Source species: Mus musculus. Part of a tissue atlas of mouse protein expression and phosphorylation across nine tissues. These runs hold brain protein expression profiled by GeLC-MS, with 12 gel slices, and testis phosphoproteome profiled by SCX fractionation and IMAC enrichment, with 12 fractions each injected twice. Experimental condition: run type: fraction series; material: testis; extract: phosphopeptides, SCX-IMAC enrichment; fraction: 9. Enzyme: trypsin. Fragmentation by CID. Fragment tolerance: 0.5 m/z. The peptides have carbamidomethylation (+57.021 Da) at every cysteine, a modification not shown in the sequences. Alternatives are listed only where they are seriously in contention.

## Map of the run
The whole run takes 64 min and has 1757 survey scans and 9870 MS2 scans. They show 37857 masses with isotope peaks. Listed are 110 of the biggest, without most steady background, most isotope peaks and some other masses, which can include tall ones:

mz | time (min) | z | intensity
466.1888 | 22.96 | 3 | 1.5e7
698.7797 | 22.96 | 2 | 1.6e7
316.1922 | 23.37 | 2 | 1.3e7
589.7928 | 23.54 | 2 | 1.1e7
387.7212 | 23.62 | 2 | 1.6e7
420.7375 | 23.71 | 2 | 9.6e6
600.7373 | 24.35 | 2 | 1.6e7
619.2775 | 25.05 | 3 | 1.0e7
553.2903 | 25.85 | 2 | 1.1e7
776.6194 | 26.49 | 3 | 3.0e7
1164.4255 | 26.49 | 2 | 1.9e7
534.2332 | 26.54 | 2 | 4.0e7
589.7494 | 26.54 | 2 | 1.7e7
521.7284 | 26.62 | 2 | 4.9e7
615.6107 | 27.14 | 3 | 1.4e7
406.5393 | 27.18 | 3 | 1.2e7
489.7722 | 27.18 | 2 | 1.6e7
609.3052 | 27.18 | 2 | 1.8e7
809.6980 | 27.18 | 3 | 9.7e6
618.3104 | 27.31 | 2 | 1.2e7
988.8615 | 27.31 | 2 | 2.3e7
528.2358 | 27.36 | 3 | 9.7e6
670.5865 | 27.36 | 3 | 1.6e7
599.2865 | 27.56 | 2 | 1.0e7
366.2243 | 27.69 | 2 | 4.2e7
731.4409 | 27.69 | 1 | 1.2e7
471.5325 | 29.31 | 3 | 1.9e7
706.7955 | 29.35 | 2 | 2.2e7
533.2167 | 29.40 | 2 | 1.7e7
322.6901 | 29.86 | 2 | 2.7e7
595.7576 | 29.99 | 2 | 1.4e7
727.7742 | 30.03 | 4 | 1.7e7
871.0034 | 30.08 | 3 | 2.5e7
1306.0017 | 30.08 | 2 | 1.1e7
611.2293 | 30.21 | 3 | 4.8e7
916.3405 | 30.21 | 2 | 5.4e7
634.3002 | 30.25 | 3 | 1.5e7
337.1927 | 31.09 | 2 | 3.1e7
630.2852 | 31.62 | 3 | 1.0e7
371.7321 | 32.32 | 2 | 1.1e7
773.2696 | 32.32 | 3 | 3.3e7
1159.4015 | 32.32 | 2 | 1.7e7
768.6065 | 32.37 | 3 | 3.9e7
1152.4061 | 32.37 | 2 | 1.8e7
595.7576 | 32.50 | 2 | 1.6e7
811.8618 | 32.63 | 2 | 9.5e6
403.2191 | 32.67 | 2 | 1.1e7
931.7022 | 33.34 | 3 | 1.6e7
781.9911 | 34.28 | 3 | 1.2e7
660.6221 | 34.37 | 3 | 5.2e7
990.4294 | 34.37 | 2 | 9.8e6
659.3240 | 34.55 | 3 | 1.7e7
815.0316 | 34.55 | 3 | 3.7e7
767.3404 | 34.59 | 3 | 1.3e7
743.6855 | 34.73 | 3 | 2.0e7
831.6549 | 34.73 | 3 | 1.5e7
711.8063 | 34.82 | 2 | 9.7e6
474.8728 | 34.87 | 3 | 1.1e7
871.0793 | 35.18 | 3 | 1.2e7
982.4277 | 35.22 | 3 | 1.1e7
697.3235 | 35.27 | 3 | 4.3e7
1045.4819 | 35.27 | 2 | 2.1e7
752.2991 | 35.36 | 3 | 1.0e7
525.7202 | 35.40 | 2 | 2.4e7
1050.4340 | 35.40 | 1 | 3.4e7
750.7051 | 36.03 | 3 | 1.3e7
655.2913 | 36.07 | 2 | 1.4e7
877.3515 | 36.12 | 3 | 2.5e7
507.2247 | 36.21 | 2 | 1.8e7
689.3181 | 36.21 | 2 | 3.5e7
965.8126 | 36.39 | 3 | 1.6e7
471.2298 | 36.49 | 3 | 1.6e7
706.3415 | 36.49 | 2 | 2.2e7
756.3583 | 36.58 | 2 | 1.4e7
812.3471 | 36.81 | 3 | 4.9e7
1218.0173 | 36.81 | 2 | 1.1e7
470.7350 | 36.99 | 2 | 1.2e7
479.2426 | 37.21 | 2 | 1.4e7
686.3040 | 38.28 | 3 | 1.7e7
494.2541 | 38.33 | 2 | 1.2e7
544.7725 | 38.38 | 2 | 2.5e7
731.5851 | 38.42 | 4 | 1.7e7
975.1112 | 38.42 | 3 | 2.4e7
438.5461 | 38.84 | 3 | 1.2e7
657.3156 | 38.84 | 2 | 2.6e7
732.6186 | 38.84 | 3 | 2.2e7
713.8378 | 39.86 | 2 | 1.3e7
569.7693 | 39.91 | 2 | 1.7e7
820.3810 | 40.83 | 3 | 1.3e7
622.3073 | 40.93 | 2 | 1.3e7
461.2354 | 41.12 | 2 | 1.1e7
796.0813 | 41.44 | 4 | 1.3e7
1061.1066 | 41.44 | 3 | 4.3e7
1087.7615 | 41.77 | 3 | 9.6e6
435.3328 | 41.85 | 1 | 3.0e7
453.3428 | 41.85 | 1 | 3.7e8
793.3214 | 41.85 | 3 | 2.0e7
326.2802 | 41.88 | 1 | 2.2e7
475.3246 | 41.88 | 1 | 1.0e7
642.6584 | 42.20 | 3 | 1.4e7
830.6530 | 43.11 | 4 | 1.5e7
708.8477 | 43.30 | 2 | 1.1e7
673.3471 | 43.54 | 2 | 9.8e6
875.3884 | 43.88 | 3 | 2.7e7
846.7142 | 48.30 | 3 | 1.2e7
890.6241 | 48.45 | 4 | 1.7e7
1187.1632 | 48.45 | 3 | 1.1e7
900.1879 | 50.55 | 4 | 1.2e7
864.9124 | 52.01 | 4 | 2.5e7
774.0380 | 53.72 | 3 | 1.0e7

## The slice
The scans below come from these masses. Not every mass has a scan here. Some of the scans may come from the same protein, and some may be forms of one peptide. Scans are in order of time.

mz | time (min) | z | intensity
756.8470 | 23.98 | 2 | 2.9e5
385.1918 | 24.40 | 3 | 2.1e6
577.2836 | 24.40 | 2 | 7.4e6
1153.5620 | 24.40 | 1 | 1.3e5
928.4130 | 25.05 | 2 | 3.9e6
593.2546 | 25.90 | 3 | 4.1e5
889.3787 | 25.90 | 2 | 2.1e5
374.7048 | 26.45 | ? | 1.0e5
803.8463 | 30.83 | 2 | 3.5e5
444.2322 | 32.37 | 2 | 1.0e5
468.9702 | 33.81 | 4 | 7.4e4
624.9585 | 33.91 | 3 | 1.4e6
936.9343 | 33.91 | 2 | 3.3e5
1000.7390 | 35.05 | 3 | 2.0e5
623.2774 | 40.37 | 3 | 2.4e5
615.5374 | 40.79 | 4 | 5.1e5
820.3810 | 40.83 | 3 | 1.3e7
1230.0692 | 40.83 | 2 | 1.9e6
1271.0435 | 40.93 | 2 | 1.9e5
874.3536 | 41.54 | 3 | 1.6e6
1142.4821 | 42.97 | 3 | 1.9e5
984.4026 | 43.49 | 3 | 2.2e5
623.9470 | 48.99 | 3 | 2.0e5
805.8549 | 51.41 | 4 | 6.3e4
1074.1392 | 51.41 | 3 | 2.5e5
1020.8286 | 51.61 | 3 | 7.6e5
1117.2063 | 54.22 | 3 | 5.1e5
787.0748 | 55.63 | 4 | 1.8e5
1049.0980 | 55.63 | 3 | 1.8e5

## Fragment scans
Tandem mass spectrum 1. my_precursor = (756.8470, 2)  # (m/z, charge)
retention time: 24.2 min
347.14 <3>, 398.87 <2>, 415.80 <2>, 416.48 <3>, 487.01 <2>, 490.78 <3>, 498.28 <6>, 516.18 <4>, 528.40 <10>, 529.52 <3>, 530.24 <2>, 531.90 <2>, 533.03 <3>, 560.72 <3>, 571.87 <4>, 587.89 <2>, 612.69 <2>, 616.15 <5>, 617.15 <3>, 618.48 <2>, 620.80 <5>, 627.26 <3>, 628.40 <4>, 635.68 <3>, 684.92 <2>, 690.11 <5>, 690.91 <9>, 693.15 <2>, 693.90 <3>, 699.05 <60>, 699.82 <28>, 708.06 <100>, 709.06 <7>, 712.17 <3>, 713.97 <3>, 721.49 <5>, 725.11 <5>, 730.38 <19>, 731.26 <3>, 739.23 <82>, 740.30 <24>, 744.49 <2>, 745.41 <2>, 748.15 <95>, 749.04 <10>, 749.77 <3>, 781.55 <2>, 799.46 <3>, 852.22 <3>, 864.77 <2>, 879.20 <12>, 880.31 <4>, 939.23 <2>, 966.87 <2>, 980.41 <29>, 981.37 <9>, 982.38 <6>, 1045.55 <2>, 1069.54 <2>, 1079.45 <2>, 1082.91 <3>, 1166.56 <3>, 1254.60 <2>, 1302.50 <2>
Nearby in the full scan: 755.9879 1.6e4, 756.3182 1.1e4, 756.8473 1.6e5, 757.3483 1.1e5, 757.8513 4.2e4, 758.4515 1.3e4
Leading candidate: CVSSVTPSS[Phospho]PKQR, probability 0.70 or CVSSVTPS[Phospho]SPKQR, probability 0.20 or CVSSVT[Phospho]PSSPKQR, probability 0.10
The doubt is over which residue is modified.
Protein: Cilia- and flagella-associated protein 97 (Cfap97, Q6ZPR1)
Peaks accounted for under the best match:
- 528.40: y4
- 879.20: y7
- 980.41: y8
- 490.78: y8^2
- 1079.45: y9
- 1166.56: y10
- 627.26: y11^2
- 347.14: b3
- 533.03: b5
- 781.55: y7-98
- 1254.60: y12-98
- 616.15: b6-18
- 620.80: b12-98^2
- 708.06: parent-98^2
- 748.15: parent-18^2
- 529.52: y4 iso1
- 880.31: y7 iso1

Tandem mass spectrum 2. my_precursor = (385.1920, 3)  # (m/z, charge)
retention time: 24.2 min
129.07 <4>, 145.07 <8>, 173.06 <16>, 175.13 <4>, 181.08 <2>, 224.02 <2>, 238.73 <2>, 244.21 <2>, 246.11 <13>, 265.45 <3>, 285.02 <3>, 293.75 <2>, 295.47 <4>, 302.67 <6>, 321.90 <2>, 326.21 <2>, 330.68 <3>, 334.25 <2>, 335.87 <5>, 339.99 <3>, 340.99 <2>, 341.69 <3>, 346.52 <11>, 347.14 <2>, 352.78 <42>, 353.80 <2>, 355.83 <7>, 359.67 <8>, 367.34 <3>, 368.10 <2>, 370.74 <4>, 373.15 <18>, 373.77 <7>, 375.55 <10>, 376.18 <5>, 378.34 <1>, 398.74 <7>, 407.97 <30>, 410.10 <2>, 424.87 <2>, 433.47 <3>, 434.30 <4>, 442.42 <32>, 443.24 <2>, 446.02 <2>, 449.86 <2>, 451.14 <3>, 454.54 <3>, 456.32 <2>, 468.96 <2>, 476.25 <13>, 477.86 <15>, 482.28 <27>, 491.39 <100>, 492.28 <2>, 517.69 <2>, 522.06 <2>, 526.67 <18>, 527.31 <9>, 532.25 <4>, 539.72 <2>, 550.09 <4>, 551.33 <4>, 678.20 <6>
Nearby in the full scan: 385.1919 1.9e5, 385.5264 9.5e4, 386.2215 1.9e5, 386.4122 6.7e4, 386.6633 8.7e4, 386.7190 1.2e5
Leading candidate: TAS[Phospho]PLKTEAR, probability 0.99
Protein: Anillin (Anln, Q8K298)
Peaks accounted for:
- 175.13: y1
- 246.11: y2
- 476.25: y4
- 302.67: y5^2
- 407.97: y7^2
- 491.39: y8^2
- 526.67: y9^2
- 173.06: b2
- 550.09: b5
- 678.20: b6
- 442.42: y8-98^2
- 477.86: y9-98^2
- 145.07: a2
- 352.78: parent-98^3

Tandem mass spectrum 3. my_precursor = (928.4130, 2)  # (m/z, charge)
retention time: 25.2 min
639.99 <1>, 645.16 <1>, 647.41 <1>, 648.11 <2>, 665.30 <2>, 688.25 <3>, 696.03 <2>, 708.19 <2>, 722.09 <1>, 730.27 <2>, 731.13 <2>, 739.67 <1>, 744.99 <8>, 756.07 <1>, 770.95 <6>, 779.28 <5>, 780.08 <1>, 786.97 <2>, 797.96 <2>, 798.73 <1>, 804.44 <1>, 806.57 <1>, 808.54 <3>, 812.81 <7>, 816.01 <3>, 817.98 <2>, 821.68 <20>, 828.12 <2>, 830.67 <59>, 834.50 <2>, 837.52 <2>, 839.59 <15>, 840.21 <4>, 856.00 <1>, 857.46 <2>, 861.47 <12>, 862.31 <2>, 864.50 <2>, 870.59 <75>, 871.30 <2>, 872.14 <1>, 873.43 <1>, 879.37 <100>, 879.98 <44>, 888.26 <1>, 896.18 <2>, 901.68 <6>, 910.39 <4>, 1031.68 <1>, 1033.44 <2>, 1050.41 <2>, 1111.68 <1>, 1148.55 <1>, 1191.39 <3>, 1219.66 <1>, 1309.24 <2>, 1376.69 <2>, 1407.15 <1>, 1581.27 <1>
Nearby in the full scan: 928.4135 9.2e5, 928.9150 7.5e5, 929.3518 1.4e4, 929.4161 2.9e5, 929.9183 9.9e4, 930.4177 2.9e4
Leading candidate: LSS[Phospho]LRASTS[Phospho]KSESSQK, probability 0.25 or LSS[Phospho]LRASTSKS[Phospho]ESSQK, probability 0.20 or LSS[Phospho]LRASTSKSESS[Phospho]QK, probability 0.20 or LSS[Phospho]LRASTSKSES[Phospho]SQK, probability 0.15
The doubt is over which residue is modified.
Protein: Small ribosomal subunit protein eS6 (Rps6, P62754), if the peptide is right
Peaks accounted for under the best match:
- 665.30: y6
- 688.25: y12^2
- 744.99: y13^2
- 1191.39: b10
- 779.28: y14-98^2
- 879.37: parent-98^2

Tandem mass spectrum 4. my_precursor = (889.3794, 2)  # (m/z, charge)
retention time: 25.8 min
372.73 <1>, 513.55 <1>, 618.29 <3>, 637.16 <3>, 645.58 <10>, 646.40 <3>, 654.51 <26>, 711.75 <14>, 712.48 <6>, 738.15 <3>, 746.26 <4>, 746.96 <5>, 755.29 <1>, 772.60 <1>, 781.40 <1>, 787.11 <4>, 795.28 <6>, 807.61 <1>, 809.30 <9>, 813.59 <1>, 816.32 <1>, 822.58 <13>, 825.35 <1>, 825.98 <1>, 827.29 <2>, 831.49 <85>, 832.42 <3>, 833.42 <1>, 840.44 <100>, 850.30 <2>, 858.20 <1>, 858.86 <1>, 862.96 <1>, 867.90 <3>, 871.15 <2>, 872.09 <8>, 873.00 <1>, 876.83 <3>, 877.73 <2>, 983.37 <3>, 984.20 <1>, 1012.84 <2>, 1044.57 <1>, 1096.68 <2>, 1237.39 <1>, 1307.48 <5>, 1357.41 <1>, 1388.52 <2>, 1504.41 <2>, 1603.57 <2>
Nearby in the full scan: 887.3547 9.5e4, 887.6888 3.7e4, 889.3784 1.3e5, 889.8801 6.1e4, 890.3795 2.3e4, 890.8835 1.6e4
Leading candidate: TSS[Phospho]DPNLNNHSQEVR, probability 0.85 or T[Phospho]SSDPNLNNHSQEVR, probability 0.10 or TS[Phospho]SDPNLNNHSQEVR, probability 0.05
The doubt is over which residue is modified.
Protein: Phosphatidylinositol-3,5-bisphosphate 3-phosphatase MTMR4 (Mtmr4, Q91XS1)
Peaks accounted for under the best match:
- 618.29: y5
- 755.29: y6
- 983.37: y8
- 1096.68: y9
- 1307.48: y11
- 654.51: y11^2
- 711.75: y12^2
- 795.28: b7
- 1603.57: b14
- 645.58: y11-18^2
- 746.26: y13-98^2
- 840.44: parent-98^2
- 984.20: y8 iso1

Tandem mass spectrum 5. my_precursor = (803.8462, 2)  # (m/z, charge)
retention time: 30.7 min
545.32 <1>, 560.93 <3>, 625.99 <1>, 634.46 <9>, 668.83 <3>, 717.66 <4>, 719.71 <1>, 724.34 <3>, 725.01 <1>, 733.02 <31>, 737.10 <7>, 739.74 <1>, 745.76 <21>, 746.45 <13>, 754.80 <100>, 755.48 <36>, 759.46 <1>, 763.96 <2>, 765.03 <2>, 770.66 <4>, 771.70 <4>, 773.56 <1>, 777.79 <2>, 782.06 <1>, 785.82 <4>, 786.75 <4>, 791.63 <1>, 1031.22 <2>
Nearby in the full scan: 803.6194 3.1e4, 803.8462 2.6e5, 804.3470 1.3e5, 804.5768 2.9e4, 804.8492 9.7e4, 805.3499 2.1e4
Leading candidate: ATS[Phospho]FSSVRDESNAR, probability 0.80
Protein: Zinc finger protein 185 (Zfp185, G5E8W8), if the peptide is right
Peaks accounted for:
- 560.93: y10^2
- 634.46: y11^2
- 717.66: y12^2
- 668.83: y12-98^2
- 754.80: parent-98^2

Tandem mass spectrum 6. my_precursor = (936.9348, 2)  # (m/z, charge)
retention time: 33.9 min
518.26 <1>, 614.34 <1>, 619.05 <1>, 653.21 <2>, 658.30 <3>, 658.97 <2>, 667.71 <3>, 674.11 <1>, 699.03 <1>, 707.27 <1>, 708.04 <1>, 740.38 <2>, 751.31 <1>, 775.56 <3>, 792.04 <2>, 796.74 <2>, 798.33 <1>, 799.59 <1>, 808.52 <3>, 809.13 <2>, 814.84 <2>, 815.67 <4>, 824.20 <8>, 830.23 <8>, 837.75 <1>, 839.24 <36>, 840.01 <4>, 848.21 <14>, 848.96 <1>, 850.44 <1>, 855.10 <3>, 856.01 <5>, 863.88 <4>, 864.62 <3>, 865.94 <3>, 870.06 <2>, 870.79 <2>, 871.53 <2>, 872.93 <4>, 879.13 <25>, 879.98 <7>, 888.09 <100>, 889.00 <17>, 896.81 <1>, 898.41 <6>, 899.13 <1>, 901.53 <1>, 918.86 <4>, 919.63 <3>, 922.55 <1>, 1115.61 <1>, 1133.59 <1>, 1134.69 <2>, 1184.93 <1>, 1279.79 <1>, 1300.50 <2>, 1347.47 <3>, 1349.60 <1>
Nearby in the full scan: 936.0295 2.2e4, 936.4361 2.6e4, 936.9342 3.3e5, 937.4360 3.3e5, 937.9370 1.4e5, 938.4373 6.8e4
Leading candidate: ASVSDLS[Phospho]PRERS[Phospho]PALK, probability 0.95
Protein: Thyroid hormone receptor-associated protein 3 (Thrap3, Q569Z6)
Peaks accounted for:
- 1300.50: y10
- 808.52: y13^2
- 658.30: y11-98^2
- 1347.47: b12-98
- 888.09: parent-98^2

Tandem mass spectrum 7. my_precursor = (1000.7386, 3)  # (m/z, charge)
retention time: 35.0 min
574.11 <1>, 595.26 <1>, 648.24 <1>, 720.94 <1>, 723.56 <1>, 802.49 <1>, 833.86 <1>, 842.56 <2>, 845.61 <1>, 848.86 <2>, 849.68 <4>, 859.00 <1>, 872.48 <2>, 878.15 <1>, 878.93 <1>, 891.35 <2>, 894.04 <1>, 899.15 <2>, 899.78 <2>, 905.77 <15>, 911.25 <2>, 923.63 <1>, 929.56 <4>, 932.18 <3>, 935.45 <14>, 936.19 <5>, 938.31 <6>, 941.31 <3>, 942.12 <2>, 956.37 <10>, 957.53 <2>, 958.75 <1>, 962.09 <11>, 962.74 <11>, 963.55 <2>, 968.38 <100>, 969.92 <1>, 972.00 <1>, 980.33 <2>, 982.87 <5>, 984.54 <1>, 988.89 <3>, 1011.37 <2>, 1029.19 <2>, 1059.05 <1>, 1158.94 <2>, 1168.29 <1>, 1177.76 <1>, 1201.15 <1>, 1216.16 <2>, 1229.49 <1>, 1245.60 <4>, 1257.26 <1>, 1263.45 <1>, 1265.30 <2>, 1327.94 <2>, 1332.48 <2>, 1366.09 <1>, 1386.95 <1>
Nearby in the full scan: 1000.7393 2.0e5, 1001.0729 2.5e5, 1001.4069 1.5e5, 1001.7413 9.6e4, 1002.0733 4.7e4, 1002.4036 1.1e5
Leading candidate: unassigned

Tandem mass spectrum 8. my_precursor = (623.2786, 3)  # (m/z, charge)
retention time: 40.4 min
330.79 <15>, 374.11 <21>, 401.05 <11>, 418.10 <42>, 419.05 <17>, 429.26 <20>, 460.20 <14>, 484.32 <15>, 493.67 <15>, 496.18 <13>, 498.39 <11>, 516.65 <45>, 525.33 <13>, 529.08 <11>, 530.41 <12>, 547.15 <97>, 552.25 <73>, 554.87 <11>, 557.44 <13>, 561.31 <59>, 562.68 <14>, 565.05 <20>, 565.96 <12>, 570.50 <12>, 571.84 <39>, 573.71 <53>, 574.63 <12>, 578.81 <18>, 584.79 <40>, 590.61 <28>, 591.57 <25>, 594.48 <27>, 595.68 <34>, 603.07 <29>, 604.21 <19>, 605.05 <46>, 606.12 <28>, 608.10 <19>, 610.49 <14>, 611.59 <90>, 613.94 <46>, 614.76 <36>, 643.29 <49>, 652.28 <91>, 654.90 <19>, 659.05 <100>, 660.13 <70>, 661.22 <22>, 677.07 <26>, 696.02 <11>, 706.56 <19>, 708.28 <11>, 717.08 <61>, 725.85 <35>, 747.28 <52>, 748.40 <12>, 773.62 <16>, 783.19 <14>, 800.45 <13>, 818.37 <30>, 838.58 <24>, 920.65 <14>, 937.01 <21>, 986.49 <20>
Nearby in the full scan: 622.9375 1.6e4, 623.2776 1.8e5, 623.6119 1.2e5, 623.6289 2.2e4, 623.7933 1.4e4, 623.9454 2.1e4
Leading candidate: RESDGT[Phospho]PGGLASLENER, probability 0.65 or RES[Phospho]DGTPGGLASLENER, probability 0.35
The doubt is over which residue is modified.
Protein: Sorbin and SH3 domain-containing protein 1 (Sorbs1, Q62417)
Peaks accounted for under the best match:
- 418.10: y3
- 547.15: y4
- 747.28: y6
- 374.11: y6^2
- 818.37: y7
- 571.84: y11^2
- 561.31: b11^2
- 605.05: b12^2
- 725.85: b14^2
- 401.05: y3-17
- 460.20: b9-18^2 or a4
- 590.61: parent-98^3

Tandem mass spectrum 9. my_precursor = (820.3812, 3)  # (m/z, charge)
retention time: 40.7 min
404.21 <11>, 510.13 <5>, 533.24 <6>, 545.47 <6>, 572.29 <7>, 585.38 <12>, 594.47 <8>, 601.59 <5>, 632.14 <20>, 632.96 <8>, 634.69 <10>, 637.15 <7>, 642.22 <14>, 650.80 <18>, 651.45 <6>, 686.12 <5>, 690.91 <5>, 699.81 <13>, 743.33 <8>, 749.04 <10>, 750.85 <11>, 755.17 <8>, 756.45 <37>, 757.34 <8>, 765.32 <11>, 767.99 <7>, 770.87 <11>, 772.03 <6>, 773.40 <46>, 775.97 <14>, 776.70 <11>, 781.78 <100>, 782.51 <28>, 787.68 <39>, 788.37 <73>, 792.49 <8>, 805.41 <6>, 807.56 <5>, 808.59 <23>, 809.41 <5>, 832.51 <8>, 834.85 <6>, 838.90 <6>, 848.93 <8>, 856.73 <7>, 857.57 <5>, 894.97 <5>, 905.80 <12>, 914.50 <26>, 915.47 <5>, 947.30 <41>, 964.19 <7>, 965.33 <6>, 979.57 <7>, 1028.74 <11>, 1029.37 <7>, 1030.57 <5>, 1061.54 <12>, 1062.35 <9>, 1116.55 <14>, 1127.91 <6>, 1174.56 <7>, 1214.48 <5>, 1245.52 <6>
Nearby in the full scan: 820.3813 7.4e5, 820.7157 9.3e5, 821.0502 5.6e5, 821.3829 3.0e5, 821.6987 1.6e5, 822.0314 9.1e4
Leading candidate: VKATS[Phospho]PKS[Phospho]PSAALNDSLVECPK, probability 0.85 or VKAT[Phospho]SPKS[Phospho]PSAALNDSLVECPK, probability 0.05 or VKATS[Phospho]PKSPS[Phospho]AALNDSLVECPK, probability 0.05
The doubt is over which residue is modified.
Protein: Centrosomal protein of 55 kDa (Cep55, Q8BT07)
Peaks accounted for under the best match:
- 404.21: y3
- 533.24: y4
- 632.14: y5
- 832.51: y7
- 947.30: y8
- 1061.54: y9
- 1174.56: y10
- 1245.52: y11
- 750.85: y14^2
- 792.49: b7
- 1214.48: b11
- 699.81: b13^2
- 756.45: b14^2
- 914.50: b17^2
- 964.19: b18^2
- 1028.74: b19^2
- 594.47: b12-98^2
- 650.80: b13-98^2
- 765.32: b15-98^2
- 848.93: b16-18^2
- 979.57: b19-98^2
- 634.69: b12-17^2 or b12-18^2
- 1116.55: y20^2 or b11-98
- 787.68: parent-98^3
- 632.96: y5 iso1
- 1062.35: y9 iso1

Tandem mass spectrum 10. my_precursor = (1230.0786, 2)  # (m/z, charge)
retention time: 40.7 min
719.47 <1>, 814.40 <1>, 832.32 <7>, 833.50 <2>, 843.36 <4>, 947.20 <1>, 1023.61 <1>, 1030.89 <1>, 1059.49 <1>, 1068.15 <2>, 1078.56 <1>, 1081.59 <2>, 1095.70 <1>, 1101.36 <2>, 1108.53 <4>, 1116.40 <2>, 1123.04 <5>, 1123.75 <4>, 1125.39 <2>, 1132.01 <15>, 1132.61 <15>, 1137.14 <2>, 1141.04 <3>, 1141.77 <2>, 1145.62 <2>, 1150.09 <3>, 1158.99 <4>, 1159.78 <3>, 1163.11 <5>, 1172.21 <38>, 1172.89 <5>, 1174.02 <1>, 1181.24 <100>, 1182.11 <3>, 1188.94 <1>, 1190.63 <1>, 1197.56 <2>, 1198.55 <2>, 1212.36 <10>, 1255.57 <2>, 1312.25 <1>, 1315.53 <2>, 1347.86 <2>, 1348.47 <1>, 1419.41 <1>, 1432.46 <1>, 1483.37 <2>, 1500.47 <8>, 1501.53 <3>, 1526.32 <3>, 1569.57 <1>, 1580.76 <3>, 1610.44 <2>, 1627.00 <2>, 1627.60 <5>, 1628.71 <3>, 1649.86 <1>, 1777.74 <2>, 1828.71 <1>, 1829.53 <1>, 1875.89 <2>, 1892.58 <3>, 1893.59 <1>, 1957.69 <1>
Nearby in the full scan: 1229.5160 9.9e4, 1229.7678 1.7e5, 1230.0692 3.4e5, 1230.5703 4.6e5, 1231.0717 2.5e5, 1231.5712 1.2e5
Leading candidate: VKATSPKS[Phospho]PS[Phospho]AALNDSLVECPK, probability 0.40 or VKATS[Phospho]PKSPS[Phospho]AALNDSLVECPK, probability 0.15 or VKATS[Phospho]PKS[Phospho]PSAALNDSLVECPK, probability 0.15 or VKATSPKS[Phospho]PSAALNDS[Phospho]LVECPK, probability 0.05
The doubt is over which residue is modified.
Protein: Centrosomal protein of 55 kDa (Cep55, Q8BT07), if the peptide is right
Peaks accounted for under the best match:
- 832.32: y7
- 1580.76: y14
- 1875.89: y16
- 1627.60: b15
- 1777.74: y16-98
- 1132.01: y21-98^2
- 1125.39: b10-18
- 1197.56: b11-17
- 1181.24: parent-98^2
- 833.50: y7 iso1
- 1198.55: b11-17 iso1
- 1628.71: b15 iso1

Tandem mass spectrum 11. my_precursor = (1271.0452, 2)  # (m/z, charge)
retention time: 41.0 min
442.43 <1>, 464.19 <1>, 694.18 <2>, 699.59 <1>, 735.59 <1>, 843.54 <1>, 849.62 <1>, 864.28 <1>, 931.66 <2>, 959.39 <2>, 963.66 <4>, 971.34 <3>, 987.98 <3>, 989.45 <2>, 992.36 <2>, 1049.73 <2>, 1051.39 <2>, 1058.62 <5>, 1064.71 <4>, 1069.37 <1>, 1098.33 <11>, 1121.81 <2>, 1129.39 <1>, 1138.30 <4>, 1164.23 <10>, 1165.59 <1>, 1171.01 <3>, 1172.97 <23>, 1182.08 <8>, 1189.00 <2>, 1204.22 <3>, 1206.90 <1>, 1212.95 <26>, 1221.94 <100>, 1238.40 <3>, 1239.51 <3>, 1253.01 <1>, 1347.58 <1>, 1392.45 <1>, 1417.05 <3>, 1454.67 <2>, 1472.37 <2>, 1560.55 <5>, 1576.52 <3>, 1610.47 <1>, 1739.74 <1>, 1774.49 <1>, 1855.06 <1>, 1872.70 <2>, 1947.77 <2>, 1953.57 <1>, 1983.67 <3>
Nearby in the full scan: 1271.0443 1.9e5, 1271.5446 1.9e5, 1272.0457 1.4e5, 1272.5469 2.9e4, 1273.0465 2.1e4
Leading candidate: no peptide assigned

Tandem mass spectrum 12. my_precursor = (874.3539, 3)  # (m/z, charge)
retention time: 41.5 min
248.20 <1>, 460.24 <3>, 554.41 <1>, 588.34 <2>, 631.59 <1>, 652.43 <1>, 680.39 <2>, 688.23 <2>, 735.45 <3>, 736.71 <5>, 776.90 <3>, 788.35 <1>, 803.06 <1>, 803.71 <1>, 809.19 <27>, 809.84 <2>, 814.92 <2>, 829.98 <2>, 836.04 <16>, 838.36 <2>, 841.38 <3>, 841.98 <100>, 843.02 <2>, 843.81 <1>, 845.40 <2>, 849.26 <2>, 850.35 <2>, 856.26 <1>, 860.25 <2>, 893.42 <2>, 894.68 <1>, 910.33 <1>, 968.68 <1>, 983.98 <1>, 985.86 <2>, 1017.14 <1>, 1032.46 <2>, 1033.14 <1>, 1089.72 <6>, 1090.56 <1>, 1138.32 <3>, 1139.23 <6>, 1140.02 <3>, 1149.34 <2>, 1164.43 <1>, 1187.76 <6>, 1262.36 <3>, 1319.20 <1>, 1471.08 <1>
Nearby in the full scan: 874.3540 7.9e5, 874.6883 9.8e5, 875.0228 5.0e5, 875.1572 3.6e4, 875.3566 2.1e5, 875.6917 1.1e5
Leading candidate: RVIS[Phospho]DSES[Phospho]DIGGS[Phospho]DVEFKPDTK, probability 0.40 or RVIS[Phospho]DS[Phospho]ESDIGGS[Phospho]DVEFKPDTK, probability 0.35 or RVISDS[Phospho]ES[Phospho]DIGGS[Phospho]DVEFKPDTK, probability 0.10
The doubt is over which residue is modified.
Protein: DNA mismatch repair protein Msh6 (Msh6, P54276)
Peaks accounted for under the best match:
- 460.24: y4
- 588.34: y5
- 735.45: y6
- 736.71: y13^2
- 1262.36: b10
- 1187.76: b20^2
- 849.26: b7-18
- 1032.46: b18-98^2
- 1138.32: b20-98^2
- 841.98: parent-98^3

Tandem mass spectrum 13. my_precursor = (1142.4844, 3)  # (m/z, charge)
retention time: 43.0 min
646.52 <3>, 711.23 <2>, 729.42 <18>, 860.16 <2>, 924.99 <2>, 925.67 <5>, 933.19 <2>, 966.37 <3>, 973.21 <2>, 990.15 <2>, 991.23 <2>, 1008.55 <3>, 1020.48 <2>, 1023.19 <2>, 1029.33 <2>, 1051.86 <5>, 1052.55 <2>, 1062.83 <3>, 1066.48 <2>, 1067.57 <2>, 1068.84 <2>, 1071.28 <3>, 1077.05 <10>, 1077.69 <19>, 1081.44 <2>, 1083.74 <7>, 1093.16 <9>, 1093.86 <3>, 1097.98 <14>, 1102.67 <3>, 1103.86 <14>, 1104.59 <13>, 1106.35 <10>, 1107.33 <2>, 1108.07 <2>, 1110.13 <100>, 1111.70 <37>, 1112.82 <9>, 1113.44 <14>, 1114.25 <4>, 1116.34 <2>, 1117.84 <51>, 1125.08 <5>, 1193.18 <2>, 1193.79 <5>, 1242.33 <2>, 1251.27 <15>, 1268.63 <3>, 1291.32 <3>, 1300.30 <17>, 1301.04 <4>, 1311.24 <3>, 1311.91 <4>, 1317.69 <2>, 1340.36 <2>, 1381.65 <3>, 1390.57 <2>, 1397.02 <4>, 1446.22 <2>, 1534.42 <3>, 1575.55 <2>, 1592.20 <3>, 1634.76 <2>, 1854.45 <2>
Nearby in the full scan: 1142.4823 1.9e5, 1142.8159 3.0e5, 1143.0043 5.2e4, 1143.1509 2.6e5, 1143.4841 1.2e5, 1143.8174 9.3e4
Leading candidate: SSGREET[Phospho]PVT[Phospho]PFEESTEEEREQEEAAALK, probability 0.75 or S[Phospho]SGREETPVT[Phospho]PFEESTEEEREQEEAAALK, probability 0.05
The doubt is over which residue is modified.
Protein: Sperm surface protein Sp17 (Spa17, Q62252)
Peaks accounted for under the best match:
- 1111.70: y19^2
- 1300.30: y22^2
- 1113.44: y28^3
- 1077.05: b18^2
- 729.42: b7-98
- 1106.35: b10-98
- 1251.27: y22-98^2 or y21^2
- 1110.13: parent-98^3
- 1107.33: b10-98 iso1

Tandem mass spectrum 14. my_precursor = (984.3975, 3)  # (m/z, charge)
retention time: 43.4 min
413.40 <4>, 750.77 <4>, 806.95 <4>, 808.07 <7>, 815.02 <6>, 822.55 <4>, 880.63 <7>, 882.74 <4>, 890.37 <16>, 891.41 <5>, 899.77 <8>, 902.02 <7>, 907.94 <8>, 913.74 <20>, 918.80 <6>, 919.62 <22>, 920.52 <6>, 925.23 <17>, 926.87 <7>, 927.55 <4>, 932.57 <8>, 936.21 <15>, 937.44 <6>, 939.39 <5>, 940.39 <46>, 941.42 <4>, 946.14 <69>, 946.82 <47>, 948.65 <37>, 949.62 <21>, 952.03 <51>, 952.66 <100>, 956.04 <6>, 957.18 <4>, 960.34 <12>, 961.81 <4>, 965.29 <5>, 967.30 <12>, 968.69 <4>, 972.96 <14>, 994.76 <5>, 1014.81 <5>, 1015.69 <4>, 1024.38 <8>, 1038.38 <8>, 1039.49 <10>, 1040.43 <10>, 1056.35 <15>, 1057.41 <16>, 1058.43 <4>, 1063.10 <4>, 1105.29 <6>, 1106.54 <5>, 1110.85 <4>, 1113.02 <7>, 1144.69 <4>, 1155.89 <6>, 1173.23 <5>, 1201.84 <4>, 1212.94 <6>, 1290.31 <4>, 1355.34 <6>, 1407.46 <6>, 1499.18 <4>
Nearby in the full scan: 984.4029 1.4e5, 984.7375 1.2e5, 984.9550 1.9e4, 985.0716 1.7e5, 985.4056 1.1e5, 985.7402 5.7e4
Leading candidate: ASTLHLSQSMPANCFNSS[Phospho]MNS[Phospho]IHEK, probability 0.35 or ASTLHLSQSMPANCFNS[Phospho]S[Phospho]MNSIHEK, probability 0.30 or ASTLHLSQSMPANCFNS[Phospho]SMNS[Phospho]IHEK, probability 0.25
The doubt is over which residue is modified.
Protein: Centrosomal protein of 55 kDa (Cep55, Q8BT07)
Peaks accounted for under the best match:
- 413.40: y3
- 1105.29: y8
- 948.65: y15^2
- 1057.41: y17^2
- 925.23: b9
- 1056.35: b10
- 880.63: b16^2
- 1039.49: b10-17
- 1024.38: b19-98^2
- 899.77: y14^2 or y15-98^2
- 952.03: parent-98^3

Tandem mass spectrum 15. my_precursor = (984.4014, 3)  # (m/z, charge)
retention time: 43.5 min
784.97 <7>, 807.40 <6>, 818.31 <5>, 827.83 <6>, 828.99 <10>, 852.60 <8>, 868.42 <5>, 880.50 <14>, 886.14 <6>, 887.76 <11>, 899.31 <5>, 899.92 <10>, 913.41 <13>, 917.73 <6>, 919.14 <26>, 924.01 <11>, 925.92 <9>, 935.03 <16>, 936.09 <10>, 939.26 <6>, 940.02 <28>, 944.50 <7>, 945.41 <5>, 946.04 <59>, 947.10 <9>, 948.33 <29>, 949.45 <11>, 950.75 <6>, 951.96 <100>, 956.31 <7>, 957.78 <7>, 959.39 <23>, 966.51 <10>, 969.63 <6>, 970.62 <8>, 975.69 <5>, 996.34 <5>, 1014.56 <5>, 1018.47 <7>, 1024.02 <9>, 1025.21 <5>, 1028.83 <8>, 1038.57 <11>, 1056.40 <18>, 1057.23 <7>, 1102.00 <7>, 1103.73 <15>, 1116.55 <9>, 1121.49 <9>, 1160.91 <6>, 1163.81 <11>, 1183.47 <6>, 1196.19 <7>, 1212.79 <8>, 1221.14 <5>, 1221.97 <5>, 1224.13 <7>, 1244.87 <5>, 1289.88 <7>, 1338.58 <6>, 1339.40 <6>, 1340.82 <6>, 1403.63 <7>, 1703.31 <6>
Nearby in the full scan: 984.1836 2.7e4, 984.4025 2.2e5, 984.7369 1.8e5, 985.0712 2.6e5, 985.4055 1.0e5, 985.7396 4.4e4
Leading candidate: ASTLHLSQSMPANCFNSS[Phospho]MNS[Phospho]IHEK, probability 0.45 or ASTLHLSQSMPANCFNS[Phospho]SMNS[Phospho]IHEK, probability 0.35 or ASTLHLSQSMPANCFNS[Phospho]S[Phospho]MNSIHEK, probability 0.15
The doubt is over which residue is modified.
Protein: Centrosomal protein of 55 kDa (Cep55, Q8BT07)
Peaks accounted for under the best match:
- 899.92: y14^2
- 948.33: y15^2
- 1056.40: b10
- 880.50: b16^2
- 924.01: b17^2
- 1038.57: b10-18
- 1024.02: b19-98^2
- 1221.14: b22-98^2
- 951.96: parent-98^3
- 1057.23: b10 iso1

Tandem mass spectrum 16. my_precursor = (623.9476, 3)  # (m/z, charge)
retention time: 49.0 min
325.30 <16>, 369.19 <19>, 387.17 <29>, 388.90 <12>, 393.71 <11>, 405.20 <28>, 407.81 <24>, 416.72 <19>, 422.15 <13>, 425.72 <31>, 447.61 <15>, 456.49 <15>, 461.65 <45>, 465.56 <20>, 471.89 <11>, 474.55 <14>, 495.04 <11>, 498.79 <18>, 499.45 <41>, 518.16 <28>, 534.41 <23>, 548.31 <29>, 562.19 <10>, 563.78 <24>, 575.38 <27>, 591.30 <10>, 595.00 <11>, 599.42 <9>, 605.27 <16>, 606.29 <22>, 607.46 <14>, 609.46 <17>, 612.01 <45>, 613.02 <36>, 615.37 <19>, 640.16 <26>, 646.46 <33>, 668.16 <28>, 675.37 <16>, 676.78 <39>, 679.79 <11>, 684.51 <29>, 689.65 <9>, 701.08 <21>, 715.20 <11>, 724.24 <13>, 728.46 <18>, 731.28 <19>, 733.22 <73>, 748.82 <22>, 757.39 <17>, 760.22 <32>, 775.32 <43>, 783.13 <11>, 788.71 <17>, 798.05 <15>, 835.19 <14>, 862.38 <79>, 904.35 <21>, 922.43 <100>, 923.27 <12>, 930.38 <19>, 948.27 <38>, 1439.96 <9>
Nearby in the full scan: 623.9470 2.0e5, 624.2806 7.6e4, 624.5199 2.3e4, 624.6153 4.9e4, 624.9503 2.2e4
Leading candidate: S[Phospho]RYSSSSLFEQLEEK, probability 0.50 or SRYS[Phospho]SSSLFEQLEEK, probability 0.20 or SRYSS[Phospho]SSLFEQLEEK, probability 0.20 or SRYSSS[Phospho]SLFEQLEEK, probability 0.05
The doubt is over which residue is modified.
Protein: Centrosomal protein of 55 kDa (Cep55, Q8BT07)
Peaks accounted for under the best match:
- 405.20: y3
- 518.16: y4
- 646.46: y5
- 775.32: y6
- 922.43: y7
- 461.65: y7^2
- 605.27: y10^2
- 835.19: b7
- 948.27: b8
- 474.55: b8^2
- 548.31: b9^2
- 676.78: b11^2
- 733.22: b12^2
- 798.05: b13^2
- 862.38: b14^2
- 387.17: y3-18
- 757.39: y6-18
- 731.28: b6-17
- 369.19: b7-98^2
- 930.38: b8-18
- 425.72: b8-98^2
- 499.45: b9-98^2
- 563.78: b10-98^2
- 684.51: b12-98^2
- 724.24: b12-18^2
- 748.82: b13-98^2
- 591.30: parent-98^3
- 923.27: y7 iso1

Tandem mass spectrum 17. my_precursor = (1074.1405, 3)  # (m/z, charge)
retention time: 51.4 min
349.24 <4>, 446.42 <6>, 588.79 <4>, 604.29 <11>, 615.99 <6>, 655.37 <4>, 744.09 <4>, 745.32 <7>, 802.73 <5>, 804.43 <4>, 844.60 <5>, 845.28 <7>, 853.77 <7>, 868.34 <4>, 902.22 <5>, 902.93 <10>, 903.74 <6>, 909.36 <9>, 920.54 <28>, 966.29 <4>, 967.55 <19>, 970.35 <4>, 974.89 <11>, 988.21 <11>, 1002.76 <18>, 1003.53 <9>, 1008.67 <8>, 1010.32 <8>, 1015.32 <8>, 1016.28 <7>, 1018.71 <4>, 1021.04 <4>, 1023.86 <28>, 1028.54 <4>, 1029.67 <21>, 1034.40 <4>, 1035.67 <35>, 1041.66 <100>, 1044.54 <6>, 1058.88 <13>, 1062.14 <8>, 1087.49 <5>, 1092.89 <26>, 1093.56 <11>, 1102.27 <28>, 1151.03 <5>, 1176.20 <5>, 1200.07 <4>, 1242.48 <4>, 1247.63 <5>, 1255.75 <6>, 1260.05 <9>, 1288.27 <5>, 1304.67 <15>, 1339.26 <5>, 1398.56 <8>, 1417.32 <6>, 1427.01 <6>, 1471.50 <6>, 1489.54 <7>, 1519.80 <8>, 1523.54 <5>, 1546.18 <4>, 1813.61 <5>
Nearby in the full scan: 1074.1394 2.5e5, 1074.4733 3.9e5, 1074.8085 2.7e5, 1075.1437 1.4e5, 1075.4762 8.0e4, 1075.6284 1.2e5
Leading candidate: HQVRT[Phospho]PS[Phospho]PLALEDTVELSS[Phospho]PPLS[Phospho]PTTK, probability 0.90
Protein: Lymphocyte-specific protein 1 (Lsp1, P19973)
Peaks accounted for:
- 349.24: y3
- 446.42: y4
- 920.54: y8
- 1087.49: y9
- 1260.05: y22^2
- 966.29: b7
- 588.79: b9^2
- 1247.63: b10
- 1489.54: b12
- 745.32: b12^2
- 902.93: b15^2
- 967.55: b16^2
- 1023.86: b17^2
- 1304.67: b22^2
- 1398.56: y12-18
- 604.29: b5-98
- 868.34: b7-98
- 804.43: b14-98^2
- 974.89: b17-98^2
- 1018.71: b18-98^2
- 1102.27: b19-98^2
- 1255.75: b22-98^2
- 1339.26: b23-98^2
- 1015.32: b17-18^2 or b17-17^2
- 1058.88: b18-18^2 or b18-17^2
- 1041.66: parent-98^3

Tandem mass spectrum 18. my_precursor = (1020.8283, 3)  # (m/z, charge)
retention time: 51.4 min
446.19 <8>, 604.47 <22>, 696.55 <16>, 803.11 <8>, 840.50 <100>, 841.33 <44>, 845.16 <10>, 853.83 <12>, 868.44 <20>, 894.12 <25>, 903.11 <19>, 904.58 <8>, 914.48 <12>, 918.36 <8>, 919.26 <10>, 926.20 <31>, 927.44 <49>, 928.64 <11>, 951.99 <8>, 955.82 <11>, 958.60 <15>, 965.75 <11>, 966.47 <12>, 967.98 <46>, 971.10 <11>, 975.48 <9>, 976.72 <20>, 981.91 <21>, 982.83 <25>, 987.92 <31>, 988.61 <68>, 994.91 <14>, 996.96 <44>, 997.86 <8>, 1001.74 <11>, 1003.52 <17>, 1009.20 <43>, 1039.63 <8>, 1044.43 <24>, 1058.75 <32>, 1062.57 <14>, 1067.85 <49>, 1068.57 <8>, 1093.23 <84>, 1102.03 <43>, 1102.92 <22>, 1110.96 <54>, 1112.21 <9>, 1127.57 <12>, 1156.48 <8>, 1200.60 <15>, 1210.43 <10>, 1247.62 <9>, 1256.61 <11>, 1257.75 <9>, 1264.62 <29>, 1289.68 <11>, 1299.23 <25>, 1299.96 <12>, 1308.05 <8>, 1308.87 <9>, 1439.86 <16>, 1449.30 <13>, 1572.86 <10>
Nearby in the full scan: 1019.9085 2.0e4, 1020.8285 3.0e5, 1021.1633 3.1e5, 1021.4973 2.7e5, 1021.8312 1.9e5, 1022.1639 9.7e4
Relative to scan 17, the neutral mass is about 159.94 Da lighter. The peaks in common include that scan's b7, b10, b15^2 and y4. Shifted by that mass: that scan's y9 to 927.44.
Leading candidate: HQVRT[Phospho]PS[Phospho]PLALEDTVELSSPPLSPTTK, probability 0.95
Protein: Lymphocyte-specific protein 1 (Lsp1, P19973)
Peaks accounted for:
- 446.19: y4
- 840.50: y8
- 927.44: y9
- 1127.57: y11
- 1256.61: y12
- 966.47: b7
- 1247.62: b10
- 803.11: b13^2
- 903.11: b15^2
- 1067.85: b18^2
- 1110.96: b19^2
- 1264.62: b22^2
- 604.47: b5-98
- 868.44: b7-98
- 696.55: b12-98^2
- 918.36: b16-98^2
- 958.60: b16-18^2
- 1058.75: b18-18^2
- 1102.03: b19-18^2
- 1299.23: b23-18^2
- 853.83: b15-98^2 or b14^2
- 975.48: y26^3 or b17-98^2
- 1308.05: b23^2 or b24-98^2
- 988.61: parent-98^3
- 841.33: y8 iso1
- 1257.75: y12 iso1

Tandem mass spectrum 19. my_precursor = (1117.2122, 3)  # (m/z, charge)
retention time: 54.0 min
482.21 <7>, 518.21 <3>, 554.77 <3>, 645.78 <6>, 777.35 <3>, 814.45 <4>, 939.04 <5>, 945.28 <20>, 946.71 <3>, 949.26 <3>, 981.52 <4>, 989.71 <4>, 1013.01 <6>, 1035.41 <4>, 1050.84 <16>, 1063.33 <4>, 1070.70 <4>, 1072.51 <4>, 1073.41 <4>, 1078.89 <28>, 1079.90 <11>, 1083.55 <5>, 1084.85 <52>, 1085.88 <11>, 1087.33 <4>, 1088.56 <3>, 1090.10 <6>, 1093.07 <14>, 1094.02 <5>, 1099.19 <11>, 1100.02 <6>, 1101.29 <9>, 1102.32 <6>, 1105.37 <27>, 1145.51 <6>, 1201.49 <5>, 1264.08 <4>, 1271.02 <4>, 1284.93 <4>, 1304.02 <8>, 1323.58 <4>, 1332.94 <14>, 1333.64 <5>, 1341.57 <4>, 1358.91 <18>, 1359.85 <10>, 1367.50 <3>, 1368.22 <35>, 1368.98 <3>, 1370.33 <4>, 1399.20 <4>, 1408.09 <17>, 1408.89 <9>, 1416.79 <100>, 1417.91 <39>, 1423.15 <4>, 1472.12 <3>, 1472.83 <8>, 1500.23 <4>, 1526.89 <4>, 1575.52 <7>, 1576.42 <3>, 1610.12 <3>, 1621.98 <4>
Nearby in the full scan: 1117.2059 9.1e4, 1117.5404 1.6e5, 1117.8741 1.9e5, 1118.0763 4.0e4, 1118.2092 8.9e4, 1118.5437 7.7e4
Leading candidate: LSSTEPAGSTESEMTKSSPLKIT[Phospho]LFLEEEK, probability 0.70 or LSSTEPAGSTESEMTKSS[Phospho]PLKITLFLEEEK, probability 0.10
The doubt is over which residue is modified.
Protein: Anillin (Anln, Q8K298), if the peptide is right
Peaks accounted for under the best match:
- 1201.49: y9
- 1145.51: y19^2
- 1332.94: y23^2
- 1368.22: y24^2
- 1416.79: y25^2
- 1575.52: y28^2
- 1050.84: y28^3
- 518.21: b5
- 777.35: y6-17
- 1093.07: y18-18^2
- 945.28: b19-18^2 or y25^3
- 1084.85: parent-98^3

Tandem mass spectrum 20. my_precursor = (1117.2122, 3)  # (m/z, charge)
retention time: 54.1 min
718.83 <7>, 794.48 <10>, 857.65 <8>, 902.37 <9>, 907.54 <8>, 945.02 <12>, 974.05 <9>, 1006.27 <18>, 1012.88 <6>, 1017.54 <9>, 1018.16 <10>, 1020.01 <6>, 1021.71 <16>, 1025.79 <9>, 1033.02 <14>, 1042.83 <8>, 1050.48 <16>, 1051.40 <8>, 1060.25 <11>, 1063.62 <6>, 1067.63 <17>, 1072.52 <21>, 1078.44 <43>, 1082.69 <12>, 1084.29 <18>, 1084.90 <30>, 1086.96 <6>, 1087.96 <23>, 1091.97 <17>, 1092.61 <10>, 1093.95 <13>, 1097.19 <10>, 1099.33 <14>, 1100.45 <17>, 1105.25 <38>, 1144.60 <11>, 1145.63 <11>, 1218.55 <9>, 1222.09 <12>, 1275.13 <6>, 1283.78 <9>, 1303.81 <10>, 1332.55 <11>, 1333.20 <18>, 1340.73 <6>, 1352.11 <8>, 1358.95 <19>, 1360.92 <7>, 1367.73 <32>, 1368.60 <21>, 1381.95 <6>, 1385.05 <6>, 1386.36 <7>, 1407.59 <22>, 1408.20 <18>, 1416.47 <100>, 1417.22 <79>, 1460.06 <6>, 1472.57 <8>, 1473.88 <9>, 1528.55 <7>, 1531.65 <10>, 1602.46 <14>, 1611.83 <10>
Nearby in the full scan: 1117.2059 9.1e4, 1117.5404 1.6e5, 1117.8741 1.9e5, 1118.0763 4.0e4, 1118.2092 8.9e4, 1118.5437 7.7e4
Leading candidate: LSSTEPAGSTESEMTKSS[Phospho]PLKITLFLEEEK, probability 0.50 or LSSTEPAGSTESEMTKS[Phospho]SPLKITLFLEEEK, probability 0.20 or LSSTEPAGSTESEMT[Phospho]KSSPLKITLFLEEEK, probability 0.05 or LSSTEPAGSTESEMTKSSPLKIT[Phospho]LFLEEEK, probability 0.05
The doubt is over which residue is modified.
Protein: Anillin (Anln, Q8K298)
Peaks accounted for under the best match:
- 794.48: y6
- 907.54: y7
- 1460.06: y12
- 857.65: y14^2
- 1145.63: y19^2
- 1332.55: y23^2
- 1416.47: y25^2
- 945.02: y25^3
- 1531.65: y27^2
- 1021.71: y27^3
- 1407.59: b14
- 1222.09: b23^2
- 1352.11: b25^2
- 1025.79: b28^3
- 1602.46: b29^2
- 1283.78: y23-98^2
- 1367.73: y25-98^2 or y24^2
- 1084.90: parent-98^3

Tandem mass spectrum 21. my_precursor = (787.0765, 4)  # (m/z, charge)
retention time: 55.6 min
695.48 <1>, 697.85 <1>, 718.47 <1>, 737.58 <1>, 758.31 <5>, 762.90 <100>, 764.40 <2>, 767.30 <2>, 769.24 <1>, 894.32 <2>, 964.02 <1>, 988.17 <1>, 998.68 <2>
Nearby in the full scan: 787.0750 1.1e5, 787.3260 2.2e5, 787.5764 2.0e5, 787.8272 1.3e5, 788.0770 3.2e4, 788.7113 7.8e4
Leading candidate: [Acetyl]-MDRFGDISEGEVDHS[Phospho]FFDSDFEDAKK, probability 0.25 or [Acetyl]-MDRFGDISEGEVDHSFFDS[Phospho]DFEDAKK, probability 0.20 or [Acetyl]-MDRFGDIS[Phospho]EGEVDHSFFDSDFEDAKK, probability 0.15
The doubt is over which residue is modified.
Protein: Cilia- and flagella-associated protein 97 (Cfap97, Q6ZPR1), if the peptide is right
Peaks accounted for under the best match:
- 758.31: y12^2
- 764.40: b6
- 762.90: parent-98^4

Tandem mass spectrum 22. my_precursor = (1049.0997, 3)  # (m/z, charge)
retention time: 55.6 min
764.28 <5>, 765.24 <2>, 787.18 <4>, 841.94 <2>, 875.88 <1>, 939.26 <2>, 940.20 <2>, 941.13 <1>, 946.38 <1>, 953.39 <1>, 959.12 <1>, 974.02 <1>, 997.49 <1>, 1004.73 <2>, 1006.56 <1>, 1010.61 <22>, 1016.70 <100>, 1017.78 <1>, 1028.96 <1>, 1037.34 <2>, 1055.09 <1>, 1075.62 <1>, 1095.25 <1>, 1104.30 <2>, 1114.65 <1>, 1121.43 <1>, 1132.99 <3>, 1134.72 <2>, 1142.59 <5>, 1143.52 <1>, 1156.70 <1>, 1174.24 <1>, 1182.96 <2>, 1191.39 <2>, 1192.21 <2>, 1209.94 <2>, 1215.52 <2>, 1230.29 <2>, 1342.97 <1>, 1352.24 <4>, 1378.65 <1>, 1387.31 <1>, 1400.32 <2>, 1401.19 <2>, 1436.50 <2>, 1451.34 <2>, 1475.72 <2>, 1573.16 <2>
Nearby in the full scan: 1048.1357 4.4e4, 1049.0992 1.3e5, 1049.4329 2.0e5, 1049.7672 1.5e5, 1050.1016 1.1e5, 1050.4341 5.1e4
Leading candidate: [Acetyl]-MDRFGDIS[Phospho]EGEVDHSFFDSDFEDAKK, probability 0.75 or [Acetyl]-MDRFGDISEGEVDHS[Phospho]FFDSDFEDAKK, probability 0.15
The doubt is over which residue is modified.
Protein: Cilia- and flagella-associated protein 97 (Cfap97, Q6ZPR1)
Peaks accounted for under the best match:
- 939.26: y8
- 1191.39: y20^2
- 764.28: b6
- 1104.30: b18^2
- 1142.59: y20-98^2
- 1451.34: b25-98^2
- 1016.70: parent-98^3
- 765.24: b6 iso1

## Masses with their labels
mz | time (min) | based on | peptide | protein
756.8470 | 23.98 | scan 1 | CVSSVTPSS[Phospho]PKQR (site uncertain) | Cfap97
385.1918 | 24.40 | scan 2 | TAS[Phospho]PLKTEAR | Anln
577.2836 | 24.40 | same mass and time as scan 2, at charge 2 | TAS[Phospho]PLKTEAR | Anln
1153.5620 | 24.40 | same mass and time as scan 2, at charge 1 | TAS[Phospho]PLKTEAR | Anln
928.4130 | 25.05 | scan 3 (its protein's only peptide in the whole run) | LSS[Phospho]LRASTS[Phospho]KSESSQK (only a guess) | Rps6, if the peptide is right (rests on one peptide)
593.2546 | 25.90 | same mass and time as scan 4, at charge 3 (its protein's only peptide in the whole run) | TSS[Phospho]DPNLNNHSQEVR (site uncertain) | Mtmr4 (rests on one peptide)
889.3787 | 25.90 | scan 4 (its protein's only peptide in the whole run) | TSS[Phospho]DPNLNNHSQEVR (site uncertain) | Mtmr4 (rests on one peptide)
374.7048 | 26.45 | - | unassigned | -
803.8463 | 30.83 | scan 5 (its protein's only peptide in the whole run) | ATS[Phospho]FSSVRDESNAR (uncertain) | Zfp185, if the peptide is right (rests on one peptide)
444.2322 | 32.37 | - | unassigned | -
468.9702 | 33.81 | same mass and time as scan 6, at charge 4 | ASVSDLS[Phospho]PRERS[Phospho]PALK | Thrap3
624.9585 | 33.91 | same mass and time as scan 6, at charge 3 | ASVSDLS[Phospho]PRERS[Phospho]PALK | Thrap3
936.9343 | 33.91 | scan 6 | ASVSDLS[Phospho]PRERS[Phospho]PALK | Thrap3
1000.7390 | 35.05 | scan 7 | unassigned | -
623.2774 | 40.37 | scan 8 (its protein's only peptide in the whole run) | RESDGT[Phospho]PGGLASLENER (site uncertain) | Sorbs1 (rests on one peptide)
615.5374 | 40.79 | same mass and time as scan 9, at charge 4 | VKATS[Phospho]PKS[Phospho]PSAALNDSLVECPK (site uncertain) | Cep55
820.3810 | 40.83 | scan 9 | VKATS[Phospho]PKS[Phospho]PSAALNDSLVECPK (site uncertain) | Cep55
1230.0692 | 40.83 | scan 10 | VKATSPKS[Phospho]PS[Phospho]AALNDSLVECPK (only a guess) | Cep55, if the peptide is right
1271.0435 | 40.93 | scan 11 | unassigned | -
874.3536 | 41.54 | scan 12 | RVIS[Phospho]DSES[Phospho]DIGGS[Phospho]DVEFKPDTK (site uncertain) | Msh6
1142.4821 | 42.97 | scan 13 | SSGREET[Phospho]PVT[Phospho]PFEESTEEEREQEEAAALK (site uncertain) | Spa17
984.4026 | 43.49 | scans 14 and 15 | ASTLHLSQSMPANCFNSS[Phospho]MNS[Phospho]IHEK (site uncertain) | Cep55
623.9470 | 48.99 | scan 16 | S[Phospho]RYSSSSLFEQLEEK (site uncertain) | Cep55
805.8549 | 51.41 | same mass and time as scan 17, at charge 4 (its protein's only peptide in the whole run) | HQVRT[Phospho]PS[Phospho]PLALEDTVELSS[Phospho]PPLS[Phospho]PTTK | Lsp1 (rests on one peptide)
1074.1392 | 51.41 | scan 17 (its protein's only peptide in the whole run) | HQVRT[Phospho]PS[Phospho]PLALEDTVELSS[Phospho]PPLS[Phospho]PTTK | Lsp1 (rests on one peptide)
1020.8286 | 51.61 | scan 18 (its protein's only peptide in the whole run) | HQVRT[Phospho]PS[Phospho]PLALEDTVELSSPPLSPTTK | Lsp1 (rests on one peptide)
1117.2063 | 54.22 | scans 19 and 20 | LSSTEPAGSTESEMTKSSPLKIT[Phospho]LFLEEEK (uncertain) | Anln, if the peptide is right
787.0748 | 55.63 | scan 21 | [Acetyl]-MDRFGDISEGEVDHS[Phospho]FFDSDFEDAKK (only a guess) | Cfap97, if the peptide is right
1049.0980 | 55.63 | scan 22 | [Acetyl]-MDRFGDIS[Phospho]EGEVDHSFFDSDFEDAKK (site uncertain) | Cfap97

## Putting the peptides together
- Scans 1 and 22: 2 peptides of Cilia- and flagella-associated protein 97 (Cfap97, Q6ZPR1). These scans cover residues 1-26 and 222-234 of its 541 residues. Scan 21 may belong here too.
- Scans 2 and 20: 2 peptides of Anillin (Anln, Q8K298). These scans cover residues 316-325 and 496-525 of its 1121 residues. Scan 19 may belong here too.
- Scans 9, 14, 15 and 16: 3 peptides of Centrosomal protein of 55 kDa (Cep55, Q8BT07). These scans cover residues 93-107, 146-170 and 419-440 of its 462 residues. Scan 10 may belong here too.